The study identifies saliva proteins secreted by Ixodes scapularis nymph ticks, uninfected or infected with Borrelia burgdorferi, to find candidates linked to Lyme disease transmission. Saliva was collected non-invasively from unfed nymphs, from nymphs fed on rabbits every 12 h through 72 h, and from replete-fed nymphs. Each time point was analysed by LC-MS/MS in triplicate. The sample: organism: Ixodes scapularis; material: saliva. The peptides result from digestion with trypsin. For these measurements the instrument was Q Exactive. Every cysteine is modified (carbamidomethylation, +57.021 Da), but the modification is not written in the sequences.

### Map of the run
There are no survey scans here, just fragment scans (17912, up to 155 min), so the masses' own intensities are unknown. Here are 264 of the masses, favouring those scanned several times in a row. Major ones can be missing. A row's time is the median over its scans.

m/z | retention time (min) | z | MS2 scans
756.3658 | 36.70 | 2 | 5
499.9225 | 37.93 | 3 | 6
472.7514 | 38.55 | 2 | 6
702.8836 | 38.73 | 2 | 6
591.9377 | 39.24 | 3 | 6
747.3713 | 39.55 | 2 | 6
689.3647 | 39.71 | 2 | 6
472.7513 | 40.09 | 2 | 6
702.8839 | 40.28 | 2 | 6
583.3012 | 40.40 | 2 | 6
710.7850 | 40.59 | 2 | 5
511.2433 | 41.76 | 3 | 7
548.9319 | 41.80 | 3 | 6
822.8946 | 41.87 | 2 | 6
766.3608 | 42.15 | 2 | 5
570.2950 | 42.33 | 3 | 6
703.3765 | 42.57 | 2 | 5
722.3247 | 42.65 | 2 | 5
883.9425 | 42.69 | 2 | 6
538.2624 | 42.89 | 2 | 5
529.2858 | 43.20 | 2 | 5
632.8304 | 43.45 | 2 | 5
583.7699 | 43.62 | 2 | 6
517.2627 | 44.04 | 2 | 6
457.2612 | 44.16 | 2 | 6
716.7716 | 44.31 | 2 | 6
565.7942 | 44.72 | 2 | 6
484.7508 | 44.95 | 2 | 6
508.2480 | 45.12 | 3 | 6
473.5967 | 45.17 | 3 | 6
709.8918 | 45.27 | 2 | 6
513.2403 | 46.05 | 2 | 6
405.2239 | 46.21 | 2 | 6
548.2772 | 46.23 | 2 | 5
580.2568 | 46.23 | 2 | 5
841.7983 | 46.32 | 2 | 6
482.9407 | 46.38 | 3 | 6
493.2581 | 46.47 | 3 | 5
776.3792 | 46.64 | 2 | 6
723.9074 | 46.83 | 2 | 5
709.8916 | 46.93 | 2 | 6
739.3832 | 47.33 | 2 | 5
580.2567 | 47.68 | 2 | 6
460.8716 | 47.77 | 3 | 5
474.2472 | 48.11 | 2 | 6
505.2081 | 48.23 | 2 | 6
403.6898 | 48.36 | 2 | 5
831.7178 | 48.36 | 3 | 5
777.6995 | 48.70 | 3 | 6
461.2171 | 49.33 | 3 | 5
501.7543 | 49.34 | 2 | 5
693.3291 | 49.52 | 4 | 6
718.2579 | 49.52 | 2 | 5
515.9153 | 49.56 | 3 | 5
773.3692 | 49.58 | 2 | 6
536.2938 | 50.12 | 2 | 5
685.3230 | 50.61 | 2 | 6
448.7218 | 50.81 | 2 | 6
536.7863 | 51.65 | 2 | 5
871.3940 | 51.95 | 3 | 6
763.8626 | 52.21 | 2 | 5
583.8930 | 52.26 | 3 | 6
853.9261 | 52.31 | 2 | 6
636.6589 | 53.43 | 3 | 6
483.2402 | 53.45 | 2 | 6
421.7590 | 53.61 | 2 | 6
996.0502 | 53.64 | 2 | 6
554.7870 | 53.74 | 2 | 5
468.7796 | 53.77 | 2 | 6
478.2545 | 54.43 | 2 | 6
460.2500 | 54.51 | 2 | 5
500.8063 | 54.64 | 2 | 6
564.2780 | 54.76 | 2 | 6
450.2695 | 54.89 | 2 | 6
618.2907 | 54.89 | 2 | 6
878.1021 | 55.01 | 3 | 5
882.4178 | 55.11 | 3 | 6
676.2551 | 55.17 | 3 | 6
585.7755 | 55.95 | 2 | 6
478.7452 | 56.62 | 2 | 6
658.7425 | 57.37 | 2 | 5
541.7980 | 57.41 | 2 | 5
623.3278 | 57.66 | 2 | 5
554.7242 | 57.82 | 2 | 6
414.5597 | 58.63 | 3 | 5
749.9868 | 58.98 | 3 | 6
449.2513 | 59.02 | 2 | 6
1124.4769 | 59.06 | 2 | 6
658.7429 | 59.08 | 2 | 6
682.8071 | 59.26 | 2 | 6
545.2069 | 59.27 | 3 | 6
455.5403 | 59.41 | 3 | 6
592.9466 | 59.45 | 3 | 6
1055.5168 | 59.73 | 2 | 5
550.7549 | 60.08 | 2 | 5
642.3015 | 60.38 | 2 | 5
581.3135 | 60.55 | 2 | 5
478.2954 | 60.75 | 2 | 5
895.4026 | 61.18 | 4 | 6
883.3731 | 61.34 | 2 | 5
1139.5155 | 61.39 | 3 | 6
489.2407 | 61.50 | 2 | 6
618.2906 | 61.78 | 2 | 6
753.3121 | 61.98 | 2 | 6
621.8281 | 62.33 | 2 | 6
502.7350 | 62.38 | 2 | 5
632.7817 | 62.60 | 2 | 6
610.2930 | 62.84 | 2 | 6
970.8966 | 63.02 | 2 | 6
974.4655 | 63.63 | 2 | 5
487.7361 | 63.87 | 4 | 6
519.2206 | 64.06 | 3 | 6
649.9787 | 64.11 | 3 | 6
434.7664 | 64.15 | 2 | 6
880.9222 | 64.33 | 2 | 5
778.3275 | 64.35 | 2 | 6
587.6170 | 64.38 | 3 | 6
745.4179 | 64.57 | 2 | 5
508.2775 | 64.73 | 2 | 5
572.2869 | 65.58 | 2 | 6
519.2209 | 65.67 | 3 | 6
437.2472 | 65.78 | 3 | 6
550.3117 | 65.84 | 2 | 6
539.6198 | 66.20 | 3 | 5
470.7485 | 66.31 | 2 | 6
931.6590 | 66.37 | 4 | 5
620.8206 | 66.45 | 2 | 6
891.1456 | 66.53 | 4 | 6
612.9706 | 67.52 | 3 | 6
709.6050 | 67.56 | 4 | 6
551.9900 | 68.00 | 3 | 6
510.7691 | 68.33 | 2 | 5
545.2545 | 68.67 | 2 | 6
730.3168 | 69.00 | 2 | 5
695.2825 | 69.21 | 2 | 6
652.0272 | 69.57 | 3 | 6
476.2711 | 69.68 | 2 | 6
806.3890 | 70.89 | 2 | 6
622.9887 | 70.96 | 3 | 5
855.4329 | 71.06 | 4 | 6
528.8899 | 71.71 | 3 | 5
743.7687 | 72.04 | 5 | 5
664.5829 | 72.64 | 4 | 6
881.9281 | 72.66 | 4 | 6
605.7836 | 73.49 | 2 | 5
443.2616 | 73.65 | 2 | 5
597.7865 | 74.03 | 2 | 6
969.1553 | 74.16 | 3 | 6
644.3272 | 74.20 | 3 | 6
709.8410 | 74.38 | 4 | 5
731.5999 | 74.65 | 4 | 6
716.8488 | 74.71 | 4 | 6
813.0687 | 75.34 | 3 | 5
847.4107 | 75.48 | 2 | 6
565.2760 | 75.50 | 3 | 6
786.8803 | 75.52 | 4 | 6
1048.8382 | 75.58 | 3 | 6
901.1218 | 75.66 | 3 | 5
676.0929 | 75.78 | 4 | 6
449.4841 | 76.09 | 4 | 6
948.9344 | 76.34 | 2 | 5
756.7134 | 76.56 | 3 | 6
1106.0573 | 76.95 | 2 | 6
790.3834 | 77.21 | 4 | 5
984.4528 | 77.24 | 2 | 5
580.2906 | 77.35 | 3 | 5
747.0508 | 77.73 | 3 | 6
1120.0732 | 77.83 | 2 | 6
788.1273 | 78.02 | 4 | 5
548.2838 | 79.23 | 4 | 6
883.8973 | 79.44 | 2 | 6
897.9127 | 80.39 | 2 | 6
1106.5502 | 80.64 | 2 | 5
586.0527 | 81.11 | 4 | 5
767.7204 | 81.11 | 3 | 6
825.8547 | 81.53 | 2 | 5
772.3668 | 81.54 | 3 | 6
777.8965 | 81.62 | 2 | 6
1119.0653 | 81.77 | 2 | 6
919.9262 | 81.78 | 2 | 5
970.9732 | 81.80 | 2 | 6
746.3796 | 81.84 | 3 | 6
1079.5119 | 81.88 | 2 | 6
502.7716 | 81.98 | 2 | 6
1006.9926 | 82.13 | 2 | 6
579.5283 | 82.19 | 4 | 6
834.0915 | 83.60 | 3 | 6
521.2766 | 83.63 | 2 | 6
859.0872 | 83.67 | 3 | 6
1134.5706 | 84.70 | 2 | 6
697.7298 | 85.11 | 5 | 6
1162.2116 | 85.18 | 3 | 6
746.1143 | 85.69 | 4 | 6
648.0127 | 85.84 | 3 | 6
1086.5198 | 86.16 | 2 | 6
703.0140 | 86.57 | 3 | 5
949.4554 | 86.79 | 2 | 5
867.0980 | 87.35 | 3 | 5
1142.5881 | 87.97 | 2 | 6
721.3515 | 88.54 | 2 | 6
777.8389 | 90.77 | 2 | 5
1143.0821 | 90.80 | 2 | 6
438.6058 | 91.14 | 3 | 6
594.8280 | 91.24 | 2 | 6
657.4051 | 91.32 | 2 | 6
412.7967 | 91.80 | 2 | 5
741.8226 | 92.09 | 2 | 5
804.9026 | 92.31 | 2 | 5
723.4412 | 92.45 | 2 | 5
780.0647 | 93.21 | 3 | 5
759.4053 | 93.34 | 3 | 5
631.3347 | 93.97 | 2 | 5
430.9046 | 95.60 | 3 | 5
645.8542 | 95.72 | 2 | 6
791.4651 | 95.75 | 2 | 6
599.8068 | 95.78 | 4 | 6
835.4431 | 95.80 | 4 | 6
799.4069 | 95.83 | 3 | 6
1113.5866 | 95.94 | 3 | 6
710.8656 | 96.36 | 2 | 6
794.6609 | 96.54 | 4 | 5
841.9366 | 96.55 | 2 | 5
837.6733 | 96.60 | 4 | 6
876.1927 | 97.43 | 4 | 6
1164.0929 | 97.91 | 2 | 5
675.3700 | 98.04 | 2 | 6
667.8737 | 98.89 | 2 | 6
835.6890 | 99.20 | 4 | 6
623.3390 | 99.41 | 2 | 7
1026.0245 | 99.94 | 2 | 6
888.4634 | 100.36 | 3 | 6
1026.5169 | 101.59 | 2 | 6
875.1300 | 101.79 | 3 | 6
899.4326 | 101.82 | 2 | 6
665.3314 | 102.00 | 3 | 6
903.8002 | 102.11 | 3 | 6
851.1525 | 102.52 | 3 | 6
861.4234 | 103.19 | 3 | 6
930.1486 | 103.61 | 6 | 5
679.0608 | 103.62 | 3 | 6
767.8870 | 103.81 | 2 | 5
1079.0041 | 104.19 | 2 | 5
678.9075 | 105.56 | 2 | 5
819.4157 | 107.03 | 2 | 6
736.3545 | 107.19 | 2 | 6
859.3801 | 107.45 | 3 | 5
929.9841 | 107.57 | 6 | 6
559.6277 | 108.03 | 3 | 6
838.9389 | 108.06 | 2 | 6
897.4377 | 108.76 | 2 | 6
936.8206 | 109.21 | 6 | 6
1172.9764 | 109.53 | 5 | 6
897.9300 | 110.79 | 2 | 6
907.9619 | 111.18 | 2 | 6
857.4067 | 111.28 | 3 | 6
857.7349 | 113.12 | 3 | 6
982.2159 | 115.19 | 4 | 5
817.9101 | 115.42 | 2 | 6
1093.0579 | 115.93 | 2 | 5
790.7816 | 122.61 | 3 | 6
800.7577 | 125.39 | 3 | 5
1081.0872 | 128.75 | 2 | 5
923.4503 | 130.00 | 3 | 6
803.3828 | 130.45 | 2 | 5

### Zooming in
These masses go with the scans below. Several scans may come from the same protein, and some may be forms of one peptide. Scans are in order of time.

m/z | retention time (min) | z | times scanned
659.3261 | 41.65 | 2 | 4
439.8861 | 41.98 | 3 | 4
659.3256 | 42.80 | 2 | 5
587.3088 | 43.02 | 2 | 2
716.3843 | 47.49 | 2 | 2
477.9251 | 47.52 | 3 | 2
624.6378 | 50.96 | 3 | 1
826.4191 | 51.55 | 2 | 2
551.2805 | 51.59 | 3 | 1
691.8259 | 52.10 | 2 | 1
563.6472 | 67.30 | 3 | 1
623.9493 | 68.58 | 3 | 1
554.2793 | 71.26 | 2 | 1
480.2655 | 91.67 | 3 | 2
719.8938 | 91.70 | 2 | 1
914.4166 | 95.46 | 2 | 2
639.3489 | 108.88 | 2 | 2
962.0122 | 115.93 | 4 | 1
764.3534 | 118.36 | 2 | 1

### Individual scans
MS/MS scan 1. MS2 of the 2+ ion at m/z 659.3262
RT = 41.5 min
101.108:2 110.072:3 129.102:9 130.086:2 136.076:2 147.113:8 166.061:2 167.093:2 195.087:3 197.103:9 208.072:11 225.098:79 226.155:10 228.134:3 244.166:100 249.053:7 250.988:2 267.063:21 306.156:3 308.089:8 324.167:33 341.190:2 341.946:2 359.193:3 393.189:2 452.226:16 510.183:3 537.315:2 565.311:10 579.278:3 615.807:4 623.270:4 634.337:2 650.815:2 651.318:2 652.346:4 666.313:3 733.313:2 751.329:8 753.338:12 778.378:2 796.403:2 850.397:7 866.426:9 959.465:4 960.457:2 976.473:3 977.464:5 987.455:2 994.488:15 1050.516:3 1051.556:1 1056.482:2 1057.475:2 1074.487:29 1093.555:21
Sequence: SHVQLSSGYDPK
Confidence: 0.75
Interpreted peaks: 101.108 [immonium K], 110.072 [immonium H], 129.102 [y1-H2O], 130.086 [y1-NH3], 136.076 [immonium Y], 147.113 [y1], 197.103 [a2], 225.098 [b2], 226.155 [y2-H2O], 228.134 [int VQ], 244.166 [y2], 306.156 [b3-H2O], 324.167 [b3], 359.193 [y3], 452.226 [b4], 537.315 [a5], 565.311 [b5], 579.278 [y5], 615.807 [y11^2+], 634.337 [b6-H2O], 650.815 [p-NH3^2+], 651.318 [p-NH3^2+ isotope], 652.346 [b6], 666.313 [y6], 753.338 [y7], 778.378 [b8-H2O], 796.403 [b8], 866.426 [y8], 959.465 [b9], 976.473 [y9-H2O], 977.464 [y9-NH3], 994.488 [y9], 1056.482 [b10-H2O], 1074.487 [b10], 1093.555 [y10]

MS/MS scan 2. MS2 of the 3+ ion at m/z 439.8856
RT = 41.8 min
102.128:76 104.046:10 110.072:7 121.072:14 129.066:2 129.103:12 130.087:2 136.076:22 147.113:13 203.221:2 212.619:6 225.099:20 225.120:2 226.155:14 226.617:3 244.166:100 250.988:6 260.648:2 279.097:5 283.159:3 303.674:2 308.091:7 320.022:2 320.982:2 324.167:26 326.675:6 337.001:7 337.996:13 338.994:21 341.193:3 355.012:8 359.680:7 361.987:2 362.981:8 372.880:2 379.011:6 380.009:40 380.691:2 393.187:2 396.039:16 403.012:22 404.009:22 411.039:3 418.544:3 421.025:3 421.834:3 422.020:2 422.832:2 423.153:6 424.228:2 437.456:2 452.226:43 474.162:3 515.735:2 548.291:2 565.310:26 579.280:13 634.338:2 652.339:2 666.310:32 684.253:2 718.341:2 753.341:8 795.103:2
Sequence: SHVQLSSGYDPK
Confidence: 0.75
Interpreted peaks: 104.046 [b2-H2O^2+], 110.072 [immonium H], 129.103 [y1-H2O], 130.087 [y1-NH3], 136.076 [immonium Y], 147.113 [y1], 225.099 [b2], 226.155 [y2-H2O], 226.617 [b4^2+], 244.166 [y2], 279.097 [int YD], 283.159 [b5^2+], 324.167 [b3], 326.675 [b6^2+], 423.153 [int SGYD], 424.228 [a4], 452.226 [b4], 565.310 [b5], 579.280 [y5], 634.338 [b6-H2O], 652.339 [b6], 666.310 [y6], 753.341 [y7]

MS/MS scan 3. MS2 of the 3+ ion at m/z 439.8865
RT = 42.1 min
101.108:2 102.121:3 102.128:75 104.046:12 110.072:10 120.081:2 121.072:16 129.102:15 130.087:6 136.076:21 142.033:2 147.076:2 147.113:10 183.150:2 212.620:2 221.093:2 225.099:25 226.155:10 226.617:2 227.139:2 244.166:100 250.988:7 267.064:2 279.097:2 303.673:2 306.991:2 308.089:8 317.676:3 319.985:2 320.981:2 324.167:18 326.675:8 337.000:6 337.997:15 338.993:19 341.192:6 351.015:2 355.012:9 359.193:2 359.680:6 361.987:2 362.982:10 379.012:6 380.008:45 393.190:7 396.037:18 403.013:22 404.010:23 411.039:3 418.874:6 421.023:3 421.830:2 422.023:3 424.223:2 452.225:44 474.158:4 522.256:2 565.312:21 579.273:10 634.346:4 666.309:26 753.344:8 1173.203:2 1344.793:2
Sequence: SHVQLSSGYDPK
Confidence: 0.75
Interpreted peaks: 101.108 [immonium K], 104.046 [b2-H2O^2+], 110.072 [immonium H], 129.102 [y1-H2O], 130.087 [y1-NH3], 136.076 [immonium Y], 147.113 [y1], 221.093 [int GY], 225.099 [b2], 226.155 [y2-H2O], 226.617 [b4^2+], 227.139 [y2-NH3], 244.166 [y2], 279.097 [int YD], 324.167 [b3], 326.675 [b6^2+], 359.193 [y3], 452.225 [b4], 522.256 [y4], 565.312 [b5], 579.273 [y5], 666.309 [y6], 753.344 [y7]

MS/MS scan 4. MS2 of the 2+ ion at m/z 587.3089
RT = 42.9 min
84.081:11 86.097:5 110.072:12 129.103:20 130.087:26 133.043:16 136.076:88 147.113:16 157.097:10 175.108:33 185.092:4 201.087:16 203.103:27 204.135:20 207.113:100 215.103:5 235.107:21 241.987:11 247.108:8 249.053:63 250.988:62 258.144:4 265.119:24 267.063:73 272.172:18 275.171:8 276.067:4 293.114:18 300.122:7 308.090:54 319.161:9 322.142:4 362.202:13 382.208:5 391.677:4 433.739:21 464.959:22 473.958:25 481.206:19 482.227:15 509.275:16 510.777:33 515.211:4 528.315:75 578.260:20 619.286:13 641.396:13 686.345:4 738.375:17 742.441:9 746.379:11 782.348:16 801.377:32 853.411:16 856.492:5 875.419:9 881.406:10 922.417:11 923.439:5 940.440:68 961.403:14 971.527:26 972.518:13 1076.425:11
Sequence: TTDNTLPGVQK
Confidence: 0.99
Interpreted peaks: 84.081 [immonium K-NH3], 86.097 [immonium L/I], 129.103 [y1-H2O], 130.087 [y1-NH3], 147.113 [y1], 175.108 [a2], 185.092 [b2-H2O], 203.103 [b2], 258.144 [y2-NH3], 275.171 [y2], 300.122 [b3-H2O], 515.211 [b5-H2O], 528.315 [y5], 641.396 [y6], 742.441 [y7], 856.492 [y8], 971.527 [y9]
Probable co-eluting peptide: AYSDTQFGGTK/2 at m/z 587.77, with 235.107 [b2], 322.142 [b3], 362.202 [y4], 509.275 [y5], 738.375 [y7], 853.411 [y8], 940.440 [y9]

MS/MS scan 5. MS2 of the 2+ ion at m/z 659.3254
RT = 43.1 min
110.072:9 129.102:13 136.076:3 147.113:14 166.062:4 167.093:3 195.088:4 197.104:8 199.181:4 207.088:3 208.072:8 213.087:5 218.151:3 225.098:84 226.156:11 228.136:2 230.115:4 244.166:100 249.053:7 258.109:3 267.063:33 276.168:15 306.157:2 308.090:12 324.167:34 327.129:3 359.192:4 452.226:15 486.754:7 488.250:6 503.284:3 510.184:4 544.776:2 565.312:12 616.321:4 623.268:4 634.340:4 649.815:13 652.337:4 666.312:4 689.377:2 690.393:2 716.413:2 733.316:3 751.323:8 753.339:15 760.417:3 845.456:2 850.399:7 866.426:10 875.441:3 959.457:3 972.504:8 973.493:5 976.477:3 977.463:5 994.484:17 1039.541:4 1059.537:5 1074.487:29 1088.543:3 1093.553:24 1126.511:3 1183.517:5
Sequence: SHVQLSSGYDPK
Confidence: 0.75
Interpreted peaks: 110.072 [immonium H], 129.102 [y1-H2O], 136.076 [immonium Y], 147.113 [y1], 197.104 [a2], 207.088 [b2-H2O], 213.087 [int DP], 225.098 [b2], 226.156 [y2-H2O], 228.136 [int VQ], 244.166 [y2], 306.157 [b3-H2O], 324.167 [b3], 359.192 [y3], 452.226 [b4], 565.312 [b5], 652.337 [b6], 666.312 [y6], 753.339 [y7], 866.426 [y8], 959.457 [b9], 976.477 [y9-H2O], 977.463 [y9-NH3], 994.484 [y9], 1074.487 [b10], 1093.553 [y10]

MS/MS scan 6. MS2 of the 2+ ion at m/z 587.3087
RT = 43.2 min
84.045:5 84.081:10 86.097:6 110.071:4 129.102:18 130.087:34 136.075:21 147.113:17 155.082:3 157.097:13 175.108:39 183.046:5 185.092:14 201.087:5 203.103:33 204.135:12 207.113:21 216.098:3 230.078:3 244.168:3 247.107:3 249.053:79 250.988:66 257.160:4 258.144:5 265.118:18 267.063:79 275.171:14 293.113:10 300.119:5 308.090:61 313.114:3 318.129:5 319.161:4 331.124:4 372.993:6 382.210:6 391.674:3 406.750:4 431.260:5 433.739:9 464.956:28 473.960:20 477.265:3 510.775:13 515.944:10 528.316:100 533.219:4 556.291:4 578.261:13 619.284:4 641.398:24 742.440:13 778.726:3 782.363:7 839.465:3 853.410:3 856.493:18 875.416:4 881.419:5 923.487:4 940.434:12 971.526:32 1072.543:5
Same precursor as scan 4 and at about the same time. Shared peaks include that scan's b2, y1, y2, y5, y6, y7, y8 and y9.
Sequence: TTDNTLPGVQK
Confidence: 0.99
Interpreted peaks: 84.045 [immonium Q-NH3], 84.081 [immonium K-NH3], 86.097 [immonium L/I], 129.102 [y1-H2O], 130.087 [y1-NH3], 147.113 [y1], 175.108 [a2], 185.092 [b2-H2O], 203.103 [b2], 257.160 [y2-H2O], 258.144 [y2-NH3], 275.171 [y2], 300.119 [b3-H2O], 313.114 [int TDN-H2O], 318.129 [b3], 331.124 [int TDN], 382.210 [int PGVQ], 431.260 [y4], 528.316 [y5], 533.219 [b5], 641.398 [y6], 742.440 [y7], 782.363 [b8-H2O], 839.465 [y8-NH3], 856.493 [y8], 971.526 [y9]

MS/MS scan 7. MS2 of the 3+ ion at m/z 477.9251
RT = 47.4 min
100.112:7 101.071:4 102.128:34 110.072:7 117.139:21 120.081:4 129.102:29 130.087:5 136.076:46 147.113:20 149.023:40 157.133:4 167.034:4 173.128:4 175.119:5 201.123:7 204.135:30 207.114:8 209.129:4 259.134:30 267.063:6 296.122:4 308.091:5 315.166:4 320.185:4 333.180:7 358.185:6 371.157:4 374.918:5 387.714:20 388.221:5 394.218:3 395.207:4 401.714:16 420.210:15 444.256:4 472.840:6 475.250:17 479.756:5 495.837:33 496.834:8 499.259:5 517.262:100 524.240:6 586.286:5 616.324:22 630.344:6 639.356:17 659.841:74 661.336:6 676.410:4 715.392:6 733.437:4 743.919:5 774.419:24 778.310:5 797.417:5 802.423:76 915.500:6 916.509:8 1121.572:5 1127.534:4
Sequence: LSNRPAYLPSEGK
Confidence: 0.99
Interpreted peaks: 129.102 [y1-H2O], 130.087 [y1-NH3], 136.076 [immonium Y], 147.113 [y1], 173.128 [a2], 201.123 [b2], 204.135 [y2], 259.134 [y5^2+], 315.166 [b3], 320.185 [b6^2+], 333.180 [y3], 358.185 [int SNR], 371.157 [int PSEG], 401.714 [b7^2+], 420.210 [y4], 499.259 [y5-H2O], 517.262 [y5], 616.324 [y11^2+], 630.344 [y6], 639.356 [b6], 659.841 [y12^2+], 802.423 [b7], 915.500 [b8]

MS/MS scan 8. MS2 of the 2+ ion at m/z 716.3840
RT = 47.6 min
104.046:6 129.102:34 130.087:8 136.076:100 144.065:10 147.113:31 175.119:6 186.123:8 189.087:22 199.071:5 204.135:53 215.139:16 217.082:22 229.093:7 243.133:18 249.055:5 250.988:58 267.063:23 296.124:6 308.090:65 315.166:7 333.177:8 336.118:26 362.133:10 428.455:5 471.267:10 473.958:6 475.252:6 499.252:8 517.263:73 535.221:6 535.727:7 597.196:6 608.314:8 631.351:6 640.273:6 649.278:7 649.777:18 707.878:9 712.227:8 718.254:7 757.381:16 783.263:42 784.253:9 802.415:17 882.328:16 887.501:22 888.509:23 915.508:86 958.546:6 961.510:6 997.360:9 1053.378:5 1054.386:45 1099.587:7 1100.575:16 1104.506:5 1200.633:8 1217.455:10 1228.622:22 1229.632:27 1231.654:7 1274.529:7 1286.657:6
The same neutral mass as scan 7, in a different charge state and at about the same time. The peaks in common include scan 7's b3, b7, b8, y1, y2, y3 and y5.
Sequence: LSNRPAYLPSEGK
Confidence: 0.99
Interpreted peaks: 129.102 [y1-H2O], 130.087 [y1-NH3], 136.076 [immonium Y], 147.113 [y1], 186.123 [y2-H2O], 189.087 [int SE-CO], 199.071 [int SE-H2O], 204.135 [y2], 217.082 [int SE], 315.166 [b3], 333.177 [y3], 471.267 [b4], 499.252 [y5-H2O], 517.263 [y5], 707.878 [p-NH3^2+], 802.415 [b7], 915.508 [b8], 961.510 [y9], 1099.587 [b10], 1100.575 [y10-NH3], 1200.633 [a11], 1228.622 [b11], 1229.632 [b11 isotope], 1231.654 [y11]

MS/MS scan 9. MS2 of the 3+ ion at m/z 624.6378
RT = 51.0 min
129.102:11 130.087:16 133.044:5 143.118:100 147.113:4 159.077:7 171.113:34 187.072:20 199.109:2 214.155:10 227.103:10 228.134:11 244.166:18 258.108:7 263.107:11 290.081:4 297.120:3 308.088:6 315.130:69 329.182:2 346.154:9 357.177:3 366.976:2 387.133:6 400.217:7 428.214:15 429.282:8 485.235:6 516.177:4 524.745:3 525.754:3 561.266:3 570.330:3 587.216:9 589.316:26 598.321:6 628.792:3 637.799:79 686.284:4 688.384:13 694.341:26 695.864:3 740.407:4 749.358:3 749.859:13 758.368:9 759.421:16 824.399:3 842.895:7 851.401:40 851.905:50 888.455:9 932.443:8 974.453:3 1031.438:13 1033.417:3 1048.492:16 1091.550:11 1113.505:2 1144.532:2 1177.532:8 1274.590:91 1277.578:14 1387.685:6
Sequence: AVGEQLPECEAVCGKPK
Confidence: 0.99
Interpreted peaks: 129.102 [y1-H2O], 130.087 [y1-NH3], 133.044 [immonium C(cam)], 143.118 [a2], 147.113 [y1], 159.077 [int GE-CO], 171.113 [b2], 187.072 [int GE], 199.109 [int PE-CO], 227.103 [int PE], 228.134 [b3], 244.166 [y2], 258.108 [int EQ], 290.081 [int EC], 297.120 [int GEQ-H2O], 315.130 [int GEQ], 329.182 [a4], 346.154 [int CGK], 357.177 [b4], 387.133 [int PEC], 428.214 [int GEQL], 429.282 [y4], 485.235 [b5], 516.177 [int PECE], 524.745 [y9^2+], 570.330 [a6], 587.216 [int PECEA], 589.316 [y5], 598.321 [b6], 628.792 [y11-H2O^2+], 637.799 [y11^2+], 686.284 [int PECEAV], 688.384 [y6], 694.341 [y12^2+], 749.358 [y13-H2O^2+], 749.859 [y13-NH3^2+], 758.368 [y13^2+], 759.421 [y7], 842.895 [y15-NH3^2+], 851.401 [y15^2+], 851.905 [y15^2+ isotope], 888.455 [y8], 1048.492 [y9], 1177.532 [y10], 1274.590 [y11], 1387.685 [y12]

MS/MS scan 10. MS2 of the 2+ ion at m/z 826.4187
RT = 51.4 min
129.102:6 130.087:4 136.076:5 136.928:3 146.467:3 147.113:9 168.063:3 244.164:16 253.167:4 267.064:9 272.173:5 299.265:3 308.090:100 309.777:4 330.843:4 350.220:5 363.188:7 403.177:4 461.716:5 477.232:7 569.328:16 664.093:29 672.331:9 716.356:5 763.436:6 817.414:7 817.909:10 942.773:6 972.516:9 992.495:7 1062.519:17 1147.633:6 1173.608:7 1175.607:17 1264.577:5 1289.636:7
Sequence: LRTEGDGVYALNSEK
Confidence: 0.90
Interpreted peaks: 129.102 [y1-H2O], 130.087 [y1-NH3], 136.076 [immonium Y], 147.113 [y1], 253.167 [b2-NH3], 363.188 [y3], 477.232 [y4], 672.331 [b6], 817.414 [p-H2O^2+], 817.909 [p-NH3^2+], 1062.519 [b10], 1175.607 [b11], 1264.577 [y12-NH3]

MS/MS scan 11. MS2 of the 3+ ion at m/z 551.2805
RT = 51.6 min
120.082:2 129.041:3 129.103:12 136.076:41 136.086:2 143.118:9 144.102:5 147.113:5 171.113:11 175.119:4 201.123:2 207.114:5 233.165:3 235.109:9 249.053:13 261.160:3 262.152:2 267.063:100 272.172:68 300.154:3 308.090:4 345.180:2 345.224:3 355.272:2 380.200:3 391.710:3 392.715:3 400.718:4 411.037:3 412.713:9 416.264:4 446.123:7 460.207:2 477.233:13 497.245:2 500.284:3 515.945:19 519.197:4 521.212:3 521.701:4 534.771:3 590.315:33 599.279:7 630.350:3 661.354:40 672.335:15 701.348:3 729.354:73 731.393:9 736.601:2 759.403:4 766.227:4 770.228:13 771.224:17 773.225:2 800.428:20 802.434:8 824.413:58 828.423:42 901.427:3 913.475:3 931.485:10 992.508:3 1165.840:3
Same neutral mass as scan 10, at another charge and at about the same time. The peaks in common include scan 10's b6, y1 and y4.
Sequence: LRTEGDGVYALNSEK
Confidence: 0.99
Interpreted peaks: 129.103 [y1-H2O], 136.076 [immonium Y], 147.113 [y1], 207.114 [int YA-CO], 235.109 [int YA], 345.180 [y3-H2O], 412.713 [y7^2+], 460.207 [y4-NH3], 477.233 [y4], 500.284 [b4], 590.315 [y5], 661.354 [y6], 672.335 [b6], 729.354 [b7], 800.428 [a8], 824.413 [y7], 828.423 [b8]
Probable co-eluting peptide: AVEATDVAIGR/2 at m/z 551.30, with 171.113 [b2], 175.119 [y1], 300.154 [b3], 345.224 [y3], 416.264 [y4], 931.485 [y9]

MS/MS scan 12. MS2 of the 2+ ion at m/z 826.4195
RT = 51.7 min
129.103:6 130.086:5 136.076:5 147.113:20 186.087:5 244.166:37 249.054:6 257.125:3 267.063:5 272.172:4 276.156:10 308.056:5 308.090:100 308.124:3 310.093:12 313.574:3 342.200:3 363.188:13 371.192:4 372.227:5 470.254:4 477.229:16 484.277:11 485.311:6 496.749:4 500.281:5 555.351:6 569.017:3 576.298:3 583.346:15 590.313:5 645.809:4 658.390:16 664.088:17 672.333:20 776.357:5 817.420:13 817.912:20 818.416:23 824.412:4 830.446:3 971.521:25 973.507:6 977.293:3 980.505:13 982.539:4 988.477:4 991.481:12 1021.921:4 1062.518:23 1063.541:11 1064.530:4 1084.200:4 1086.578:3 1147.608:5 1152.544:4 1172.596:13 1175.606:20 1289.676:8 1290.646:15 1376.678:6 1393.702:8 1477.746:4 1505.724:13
The same precursor as scan 10 and at about the same time. The peaks in common include scan 10's b6, b10, b11, y1, y3 and y4.
Sequence: LRTEGDGVYALNSEK
Confidence: 0.99
Interpreted peaks: 129.103 [y1-H2O], 130.086 [y1-NH3], 136.076 [immonium Y], 147.113 [y1], 276.156 [y2], 363.188 [y3], 477.229 [y4], 500.281 [b4], 590.313 [y5], 672.333 [b6], 817.420 [p-H2O^2+], 817.912 [p-NH3^2+], 818.416 [p-NH3^2+ isotope], 824.412 [y7], 980.505 [y9], 991.481 [b9], 1062.518 [b10], 1147.608 [a11], 1152.544 [y11], 1175.606 [b11], 1376.678 [b13], 1505.724 [b14]

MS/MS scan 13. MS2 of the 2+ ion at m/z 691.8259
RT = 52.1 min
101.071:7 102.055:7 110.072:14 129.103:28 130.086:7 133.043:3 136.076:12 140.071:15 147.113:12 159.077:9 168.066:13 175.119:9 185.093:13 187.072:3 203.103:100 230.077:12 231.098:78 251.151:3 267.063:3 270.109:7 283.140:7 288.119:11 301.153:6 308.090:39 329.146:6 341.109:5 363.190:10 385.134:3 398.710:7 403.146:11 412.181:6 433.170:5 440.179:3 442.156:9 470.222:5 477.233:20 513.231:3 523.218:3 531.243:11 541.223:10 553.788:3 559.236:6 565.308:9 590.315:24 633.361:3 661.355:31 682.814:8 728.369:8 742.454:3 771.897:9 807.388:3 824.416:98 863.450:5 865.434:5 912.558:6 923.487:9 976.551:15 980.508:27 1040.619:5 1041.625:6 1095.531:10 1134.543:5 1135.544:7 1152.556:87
Compared with scan 11, this peptide measures about 269.18 Da lighter. Shared peaks include that scan's y1, y4, y5, y6 and y7. Shifted by that mass: scan 11's b4 to 231.098 (b2 here), b6 to 403.146 (b4 here), b8 to 559.236 (b6 here).
Sequence: TEGDGVYALNSEK
Confidence: 0.99
Interpreted peaks: 102.055 [immonium E], 129.103 [y1-H2O], 130.086 [y1-NH3], 136.076 [immonium Y], 147.113 [y1], 159.077 [int EG-CO], 187.072 [int EG], 203.103 [a2], 230.077 [int GDG], 231.098 [b2], 270.109 [b3-H2O], 288.119 [b3], 329.146 [int GDGV], 363.190 [y3], 385.134 [b4-H2O], 403.146 [b4], 442.156 [b5-H2O], 477.233 [y4], 531.243 [a6], 541.223 [b6-H2O], 559.236 [b6], 590.315 [y5], 661.355 [y6], 682.814 [p-H2O^2+], 807.388 [y7-NH3], 824.416 [y7], 923.487 [y8], 980.508 [y9], 1095.531 [y10], 1134.543 [y11-H2O], 1135.544 [y11-H2O isotope], 1152.556 [y11]

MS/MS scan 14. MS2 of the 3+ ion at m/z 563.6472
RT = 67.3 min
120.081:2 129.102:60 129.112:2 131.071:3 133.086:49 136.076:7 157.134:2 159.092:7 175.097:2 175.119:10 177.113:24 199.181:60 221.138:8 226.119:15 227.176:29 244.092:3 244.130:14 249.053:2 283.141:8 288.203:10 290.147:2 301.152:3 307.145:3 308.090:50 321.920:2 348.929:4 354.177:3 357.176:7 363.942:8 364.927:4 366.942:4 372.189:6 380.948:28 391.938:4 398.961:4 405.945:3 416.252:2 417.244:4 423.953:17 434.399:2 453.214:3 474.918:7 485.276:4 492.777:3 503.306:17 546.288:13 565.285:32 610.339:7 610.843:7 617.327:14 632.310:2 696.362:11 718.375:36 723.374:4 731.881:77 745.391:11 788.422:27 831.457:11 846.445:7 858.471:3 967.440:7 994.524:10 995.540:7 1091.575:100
Sequence: ILAGDKPYITAEELR
Confidence: 0.99
Interpreted peaks: 136.076 [immonium Y], 175.119 [y1], 199.181 [a2], 227.176 [b2], 244.092 [int AGD], 244.130 [int DK], 288.203 [y2], 301.152 [int GDK], 357.176 [int LAGD], 372.189 [int AGDK], 417.244 [y3], 546.288 [y4], 610.339 [y10^2+], 610.843 [y10^2+ isotope], 617.327 [y5], 696.362 [y12^2+], 718.375 [y6], 723.374 [y13-NH3^2+], 731.881 [y13^2+], 788.422 [y14^2+], 831.457 [y7], 858.471 [b8], 994.524 [y8], 1091.575 [y9]

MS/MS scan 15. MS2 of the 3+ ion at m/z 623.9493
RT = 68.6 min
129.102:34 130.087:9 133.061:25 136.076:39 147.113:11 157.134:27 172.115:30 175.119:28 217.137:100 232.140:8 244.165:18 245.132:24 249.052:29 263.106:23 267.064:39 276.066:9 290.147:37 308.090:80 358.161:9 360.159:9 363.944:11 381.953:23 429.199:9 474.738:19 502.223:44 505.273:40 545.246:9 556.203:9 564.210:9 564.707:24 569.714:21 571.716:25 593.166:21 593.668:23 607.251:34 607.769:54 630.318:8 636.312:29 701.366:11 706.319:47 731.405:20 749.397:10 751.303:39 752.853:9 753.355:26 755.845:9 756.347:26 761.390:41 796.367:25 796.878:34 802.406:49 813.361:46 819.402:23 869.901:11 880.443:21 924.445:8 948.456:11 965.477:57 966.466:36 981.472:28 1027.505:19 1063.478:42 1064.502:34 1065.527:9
Sequence: MLDAEDMVYTAKPDDR
Confidence: 0.99
Interpreted peaks: 136.076 [immonium Y], 175.119 [y1], 217.137 [a2], 245.132 [b2], 290.147 [y2], 360.159 [b3], 429.199 [int LDAE], 502.223 [y4], 630.318 [y5], 701.366 [y6], 755.845 [y13^2+], 802.406 [y7], 813.361 [y14^2+], 869.901 [y15^2+], 965.477 [y8]
Probable co-eluting peptide: DCSPNEHFMIMGATTR/3 at m/z 622.94, with 276.066 [b2], 505.273 [y5], 636.312 [y6], 749.397 [y7], 880.443 [y8], 1027.505 [y9]

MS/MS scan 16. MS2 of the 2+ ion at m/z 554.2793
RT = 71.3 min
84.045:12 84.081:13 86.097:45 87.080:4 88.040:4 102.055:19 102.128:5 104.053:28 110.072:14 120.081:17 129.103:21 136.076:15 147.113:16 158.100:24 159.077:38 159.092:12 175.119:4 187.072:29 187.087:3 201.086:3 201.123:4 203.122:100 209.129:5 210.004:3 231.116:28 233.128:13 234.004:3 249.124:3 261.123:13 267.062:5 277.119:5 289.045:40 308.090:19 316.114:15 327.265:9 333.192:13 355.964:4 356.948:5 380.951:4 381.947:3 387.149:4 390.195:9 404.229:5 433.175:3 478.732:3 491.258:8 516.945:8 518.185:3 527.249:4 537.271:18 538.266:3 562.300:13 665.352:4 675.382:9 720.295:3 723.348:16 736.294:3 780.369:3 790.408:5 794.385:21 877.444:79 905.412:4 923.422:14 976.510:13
Sequence: MVSDIASAWK
Confidence: 0.99
Interpreted peaks: 84.081 [immonium K-NH3], 86.097 [immonium L/I], 88.040 [immonium D], 104.053 [immonium M], 129.103 [y1-H2O], 147.113 [y1], 159.077 [int AS], 159.092 [immonium W], 203.122 [a2], 231.116 [b2], 333.192 [y2], 404.229 [y3], 433.175 [b4], 491.258 [y4], 562.300 [y5], 675.382 [y6], 790.408 [y7], 877.444 [y8], 976.510 [y9]

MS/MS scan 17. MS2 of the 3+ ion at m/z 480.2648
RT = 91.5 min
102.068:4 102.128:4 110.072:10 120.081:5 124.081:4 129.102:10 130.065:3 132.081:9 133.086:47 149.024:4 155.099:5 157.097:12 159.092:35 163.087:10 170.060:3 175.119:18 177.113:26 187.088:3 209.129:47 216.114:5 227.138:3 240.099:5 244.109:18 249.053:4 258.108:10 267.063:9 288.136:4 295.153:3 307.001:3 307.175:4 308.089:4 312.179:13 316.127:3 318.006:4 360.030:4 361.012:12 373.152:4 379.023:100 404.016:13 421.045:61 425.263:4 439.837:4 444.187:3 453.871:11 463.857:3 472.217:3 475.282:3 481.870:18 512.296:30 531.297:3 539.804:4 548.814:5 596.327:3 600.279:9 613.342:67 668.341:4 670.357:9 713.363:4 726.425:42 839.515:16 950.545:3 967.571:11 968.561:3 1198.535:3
Sequence: VGWEQLLTSIHR
Confidence: 0.99
Interpreted peaks: 110.072 [immonium H], 129.102 [a2], 157.097 [b2], 159.092 [immonium W], 175.119 [y1], 295.153 [y2-NH3], 307.175 [y5^2+], 312.179 [y2], 373.152 [int GWE], 425.263 [y3], 444.187 [int WEQ], 472.217 [b4], 475.282 [y8-H2O^2+], 512.296 [y4], 539.804 [y9-H2O^2+], 548.814 [y9^2+], 600.279 [b5], 613.342 [y5], 670.357 [y11^2+], 713.363 [b6], 726.425 [y6], 839.515 [y7], 950.545 [y8-NH3], 967.571 [y8]

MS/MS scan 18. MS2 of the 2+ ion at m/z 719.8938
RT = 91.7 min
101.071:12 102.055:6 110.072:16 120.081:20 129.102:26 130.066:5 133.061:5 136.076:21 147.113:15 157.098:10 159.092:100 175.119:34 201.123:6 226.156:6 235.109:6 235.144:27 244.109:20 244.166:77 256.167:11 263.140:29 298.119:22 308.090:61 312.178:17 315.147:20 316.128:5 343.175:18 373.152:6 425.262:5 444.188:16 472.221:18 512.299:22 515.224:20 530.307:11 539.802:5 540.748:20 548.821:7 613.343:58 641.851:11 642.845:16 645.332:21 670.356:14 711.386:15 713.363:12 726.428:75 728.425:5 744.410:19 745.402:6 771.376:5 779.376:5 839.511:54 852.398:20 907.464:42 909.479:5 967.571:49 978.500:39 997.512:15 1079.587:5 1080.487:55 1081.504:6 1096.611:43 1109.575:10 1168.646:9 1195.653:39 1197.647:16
The same neutral mass as scan 17, at another charge and at about the same time. The peaks in common include that scan's y2, y3, y4, y5, y6, y7, y8 and y11^2+.
Sequence: VGWEQLLTSIHR
Confidence: 0.99
Interpreted peaks: 101.071 [immonium Q], 102.055 [immonium E], 110.072 [immonium H], 129.102 [a2], 157.098 [b2], 159.092 [immonium W], 175.119 [y1], 201.123 [int SI], 244.109 [int GW], 298.119 [int WE-H2O], 312.178 [y2], 316.128 [int WE], 343.175 [b3], 373.152 [int GWE], 425.262 [y3], 444.188 [int WEQ], 472.221 [b4], 512.299 [y4], 539.802 [y9-H2O^2+], 613.343 [y5], 641.851 [y10^2+], 670.356 [y11^2+], 711.386 [p-NH3^2+], 713.363 [b6], 726.428 [y6], 839.511 [y7], 909.479 [b8-H2O], 967.571 [y8], 1079.587 [y9-NH3], 1096.611 [y9]

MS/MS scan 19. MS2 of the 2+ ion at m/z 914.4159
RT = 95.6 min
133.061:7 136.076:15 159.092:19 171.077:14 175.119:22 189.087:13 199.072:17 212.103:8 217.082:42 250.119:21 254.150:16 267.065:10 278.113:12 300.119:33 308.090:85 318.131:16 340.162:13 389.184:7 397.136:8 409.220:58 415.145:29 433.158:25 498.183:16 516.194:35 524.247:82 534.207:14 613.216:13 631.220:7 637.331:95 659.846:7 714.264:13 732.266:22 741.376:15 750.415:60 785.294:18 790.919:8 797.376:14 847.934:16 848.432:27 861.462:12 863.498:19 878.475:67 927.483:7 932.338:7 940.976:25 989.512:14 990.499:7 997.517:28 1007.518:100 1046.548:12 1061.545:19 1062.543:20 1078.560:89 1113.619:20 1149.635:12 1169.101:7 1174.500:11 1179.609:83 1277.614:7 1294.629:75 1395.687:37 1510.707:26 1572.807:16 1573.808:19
Sequence: ESTDTDTAEQIIDSFR
Confidence: 0.99
Interpreted peaks: 175.119 [y1], 189.087 [a2], 199.072 [b2-H2O], 217.082 [b2], 300.119 [b3-H2O], 318.131 [b3], 409.220 [y3], 415.145 [b4-H2O], 433.158 [b4], 516.194 [b5-H2O], 524.247 [y4], 534.207 [b5], 631.220 [b6-H2O], 637.331 [y5], 732.266 [b7-H2O], 750.415 [y6], 797.376 [y14-H2O^2+], 878.475 [y7], 989.512 [y8-H2O], 990.499 [y8-NH3], 1007.518 [y8], 1078.560 [y9], 1179.609 [y10], 1277.614 [y11-NH3], 1294.629 [y11], 1395.687 [y12], 1510.707 [y13]

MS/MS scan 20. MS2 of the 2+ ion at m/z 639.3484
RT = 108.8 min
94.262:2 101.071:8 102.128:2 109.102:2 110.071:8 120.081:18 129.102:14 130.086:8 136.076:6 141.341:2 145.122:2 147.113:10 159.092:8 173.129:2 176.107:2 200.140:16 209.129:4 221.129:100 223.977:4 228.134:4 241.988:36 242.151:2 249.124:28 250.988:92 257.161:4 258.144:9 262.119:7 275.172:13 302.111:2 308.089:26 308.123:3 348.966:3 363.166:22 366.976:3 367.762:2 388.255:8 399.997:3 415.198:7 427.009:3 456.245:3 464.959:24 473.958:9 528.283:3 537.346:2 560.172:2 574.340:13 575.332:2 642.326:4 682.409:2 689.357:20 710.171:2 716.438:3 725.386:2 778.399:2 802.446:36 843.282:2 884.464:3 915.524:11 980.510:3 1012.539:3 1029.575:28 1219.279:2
Sequence: TFNILDWIQK
Confidence: 0.99
Interpreted peaks: 101.071 [immonium Q], 120.081 [immonium F], 129.102 [y1-H2O], 130.086 [y1-NH3], 147.113 [y1], 159.092 [immonium W], 200.140 [int NI-CO], 221.129 [a2], 228.134 [int NI], 242.151 [int IQ], 249.124 [b2], 257.161 [y2-H2O], 258.144 [y2-NH3], 262.119 [int FN], 275.172 [y2], 302.111 [int DW], 363.166 [b3], 388.255 [y3], 415.198 [int LDW], 456.245 [int NILD], 528.283 [int ILDW], 574.340 [y4], 689.357 [y5], 802.446 [y6], 915.524 [y7], 1012.539 [y8-NH3], 1029.575 [y8]

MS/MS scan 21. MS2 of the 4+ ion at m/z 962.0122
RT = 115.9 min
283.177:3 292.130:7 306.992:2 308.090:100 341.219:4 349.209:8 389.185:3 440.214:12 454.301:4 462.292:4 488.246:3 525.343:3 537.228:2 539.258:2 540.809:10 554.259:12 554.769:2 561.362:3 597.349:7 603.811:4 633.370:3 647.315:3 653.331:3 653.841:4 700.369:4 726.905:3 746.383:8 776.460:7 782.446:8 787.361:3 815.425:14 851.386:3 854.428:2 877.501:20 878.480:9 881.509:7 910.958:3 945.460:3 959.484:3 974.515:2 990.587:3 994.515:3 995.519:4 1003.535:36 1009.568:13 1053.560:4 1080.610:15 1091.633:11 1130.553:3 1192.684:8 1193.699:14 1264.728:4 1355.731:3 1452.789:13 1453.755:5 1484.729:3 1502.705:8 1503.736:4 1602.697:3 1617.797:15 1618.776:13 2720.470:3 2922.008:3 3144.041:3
Sequence: AIVGLAQEVQAIAGQYQVPGGVENPYTTLTSQVITTK
Confidence: 0.99
Interpreted peaks: 341.219 [b4], 349.209 [y3], 440.214 [int VENP], 454.301 [b5], 462.292 [y4], 525.343 [b6], 554.259 [int PGGVEN], 561.362 [y5], 726.905 [y13^2+], 776.460 [y7], 782.446 [b8], 877.501 [y8], 881.509 [b9], 990.587 [y9], 994.515 [y19-H2O^2+], 1003.535 [y19^2+], 1009.568 [b10], 1080.610 [b11], 1091.633 [y10], 1192.684 [y11], 1193.699 [b12], 1264.728 [b13], 1355.731 [y12], 1452.789 [y13]

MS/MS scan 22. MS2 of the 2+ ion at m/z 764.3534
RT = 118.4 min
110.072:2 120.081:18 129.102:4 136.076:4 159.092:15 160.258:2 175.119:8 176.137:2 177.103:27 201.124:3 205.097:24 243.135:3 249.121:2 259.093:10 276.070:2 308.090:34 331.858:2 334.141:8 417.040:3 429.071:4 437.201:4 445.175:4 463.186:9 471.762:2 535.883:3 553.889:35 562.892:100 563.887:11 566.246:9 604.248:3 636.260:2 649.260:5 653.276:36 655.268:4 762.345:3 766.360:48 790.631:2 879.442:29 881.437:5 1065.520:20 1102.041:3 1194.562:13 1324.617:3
Sequence: GFEEWLLSEMMR
Confidence: 0.99
Interpreted peaks: 120.081 [immonium F], 159.092 [immonium W], 175.119 [y1], 177.103 [a2], 201.124 [int LS], 205.097 [b2], 259.093 [int EE], 334.141 [b3], 437.201 [y3], 445.175 [b4-H2O], 463.186 [b4], 566.246 [y4], 649.260 [b5], 653.276 [y5], 762.345 [b6], 766.360 [y6], 879.442 [y7], 1065.520 [y8], 1194.562 [y9]

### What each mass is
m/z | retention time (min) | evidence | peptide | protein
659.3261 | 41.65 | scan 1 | SHVQLSSGYDPK (uncertain) | -
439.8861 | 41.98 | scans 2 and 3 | SHVQLSSGYDPK (uncertain) | -
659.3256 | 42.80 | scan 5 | SHVQLSSGYDPK (uncertain) | -
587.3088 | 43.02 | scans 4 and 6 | TTDNTLPGVQK | Alpha-actinin, putative (B7QJH6)
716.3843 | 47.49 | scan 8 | LSNRPAYLPSEGK | Alpha-actinin, putative (B7QJH6)
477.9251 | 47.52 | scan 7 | LSNRPAYLPSEGK | Alpha-actinin, putative (B7QJH6)
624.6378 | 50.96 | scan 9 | AVGEQLPECEAVCGKPK | HP
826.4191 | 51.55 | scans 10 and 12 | LRTEGDGVYALNSEK | HP
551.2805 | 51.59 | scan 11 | LRTEGDGVYALNSEK | HP
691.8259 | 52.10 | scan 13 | TEGDGVYALNSEK | HP
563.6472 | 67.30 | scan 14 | ILAGDKPYITAEELR | Alpha-actinin, putative (B7QJH6)
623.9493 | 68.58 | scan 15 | MLDAEDMVYTAKPDDR | Alpha-actinin, putative (B7QJH6)
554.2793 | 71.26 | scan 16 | MVSDIASAWK | Alpha-actinin, putative (B7QJH6)
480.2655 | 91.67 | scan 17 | VGWEQLLTSIHR | Alpha-actinin, putative (B7QJH6)
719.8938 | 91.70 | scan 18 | VGWEQLLTSIHR | Alpha-actinin, putative (B7QJH6)
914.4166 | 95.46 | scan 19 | ESTDTDTAEQIIDSFR | Alpha-actinin, putative (B7QJH6)
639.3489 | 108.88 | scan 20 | TFNILDWIQK | HP
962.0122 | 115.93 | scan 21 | AIVGLAQEVQAIAGQYQVPGGVENPYTTLTSQVITTK | Alpha-actinin, putative (B7QJH6)
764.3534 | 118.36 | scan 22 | GFEEWLLSEMMR | Alpha-actinin, putative (B7QJH6)

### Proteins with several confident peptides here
- Scans 4, 6, 7, 8, 14, 15, 16, 17, 18, 19, 21 and 22: 9 peptides of Alpha-actinin, putative (IscW_ISCW013566, B7QJH6). These scans cover residues 187-202, 267-277, 313-335, 343-354, 447-483, 595-606 and 699-729 of its 772 residues.
- Scans 9, 10, 11, 12, 13 and 20: 4 peptides of Haptoglobin (HP, P19007, Oryctolagus cuniculus). These scans cover residues 58-72, 78-94 and 333-342 of its 347 residues.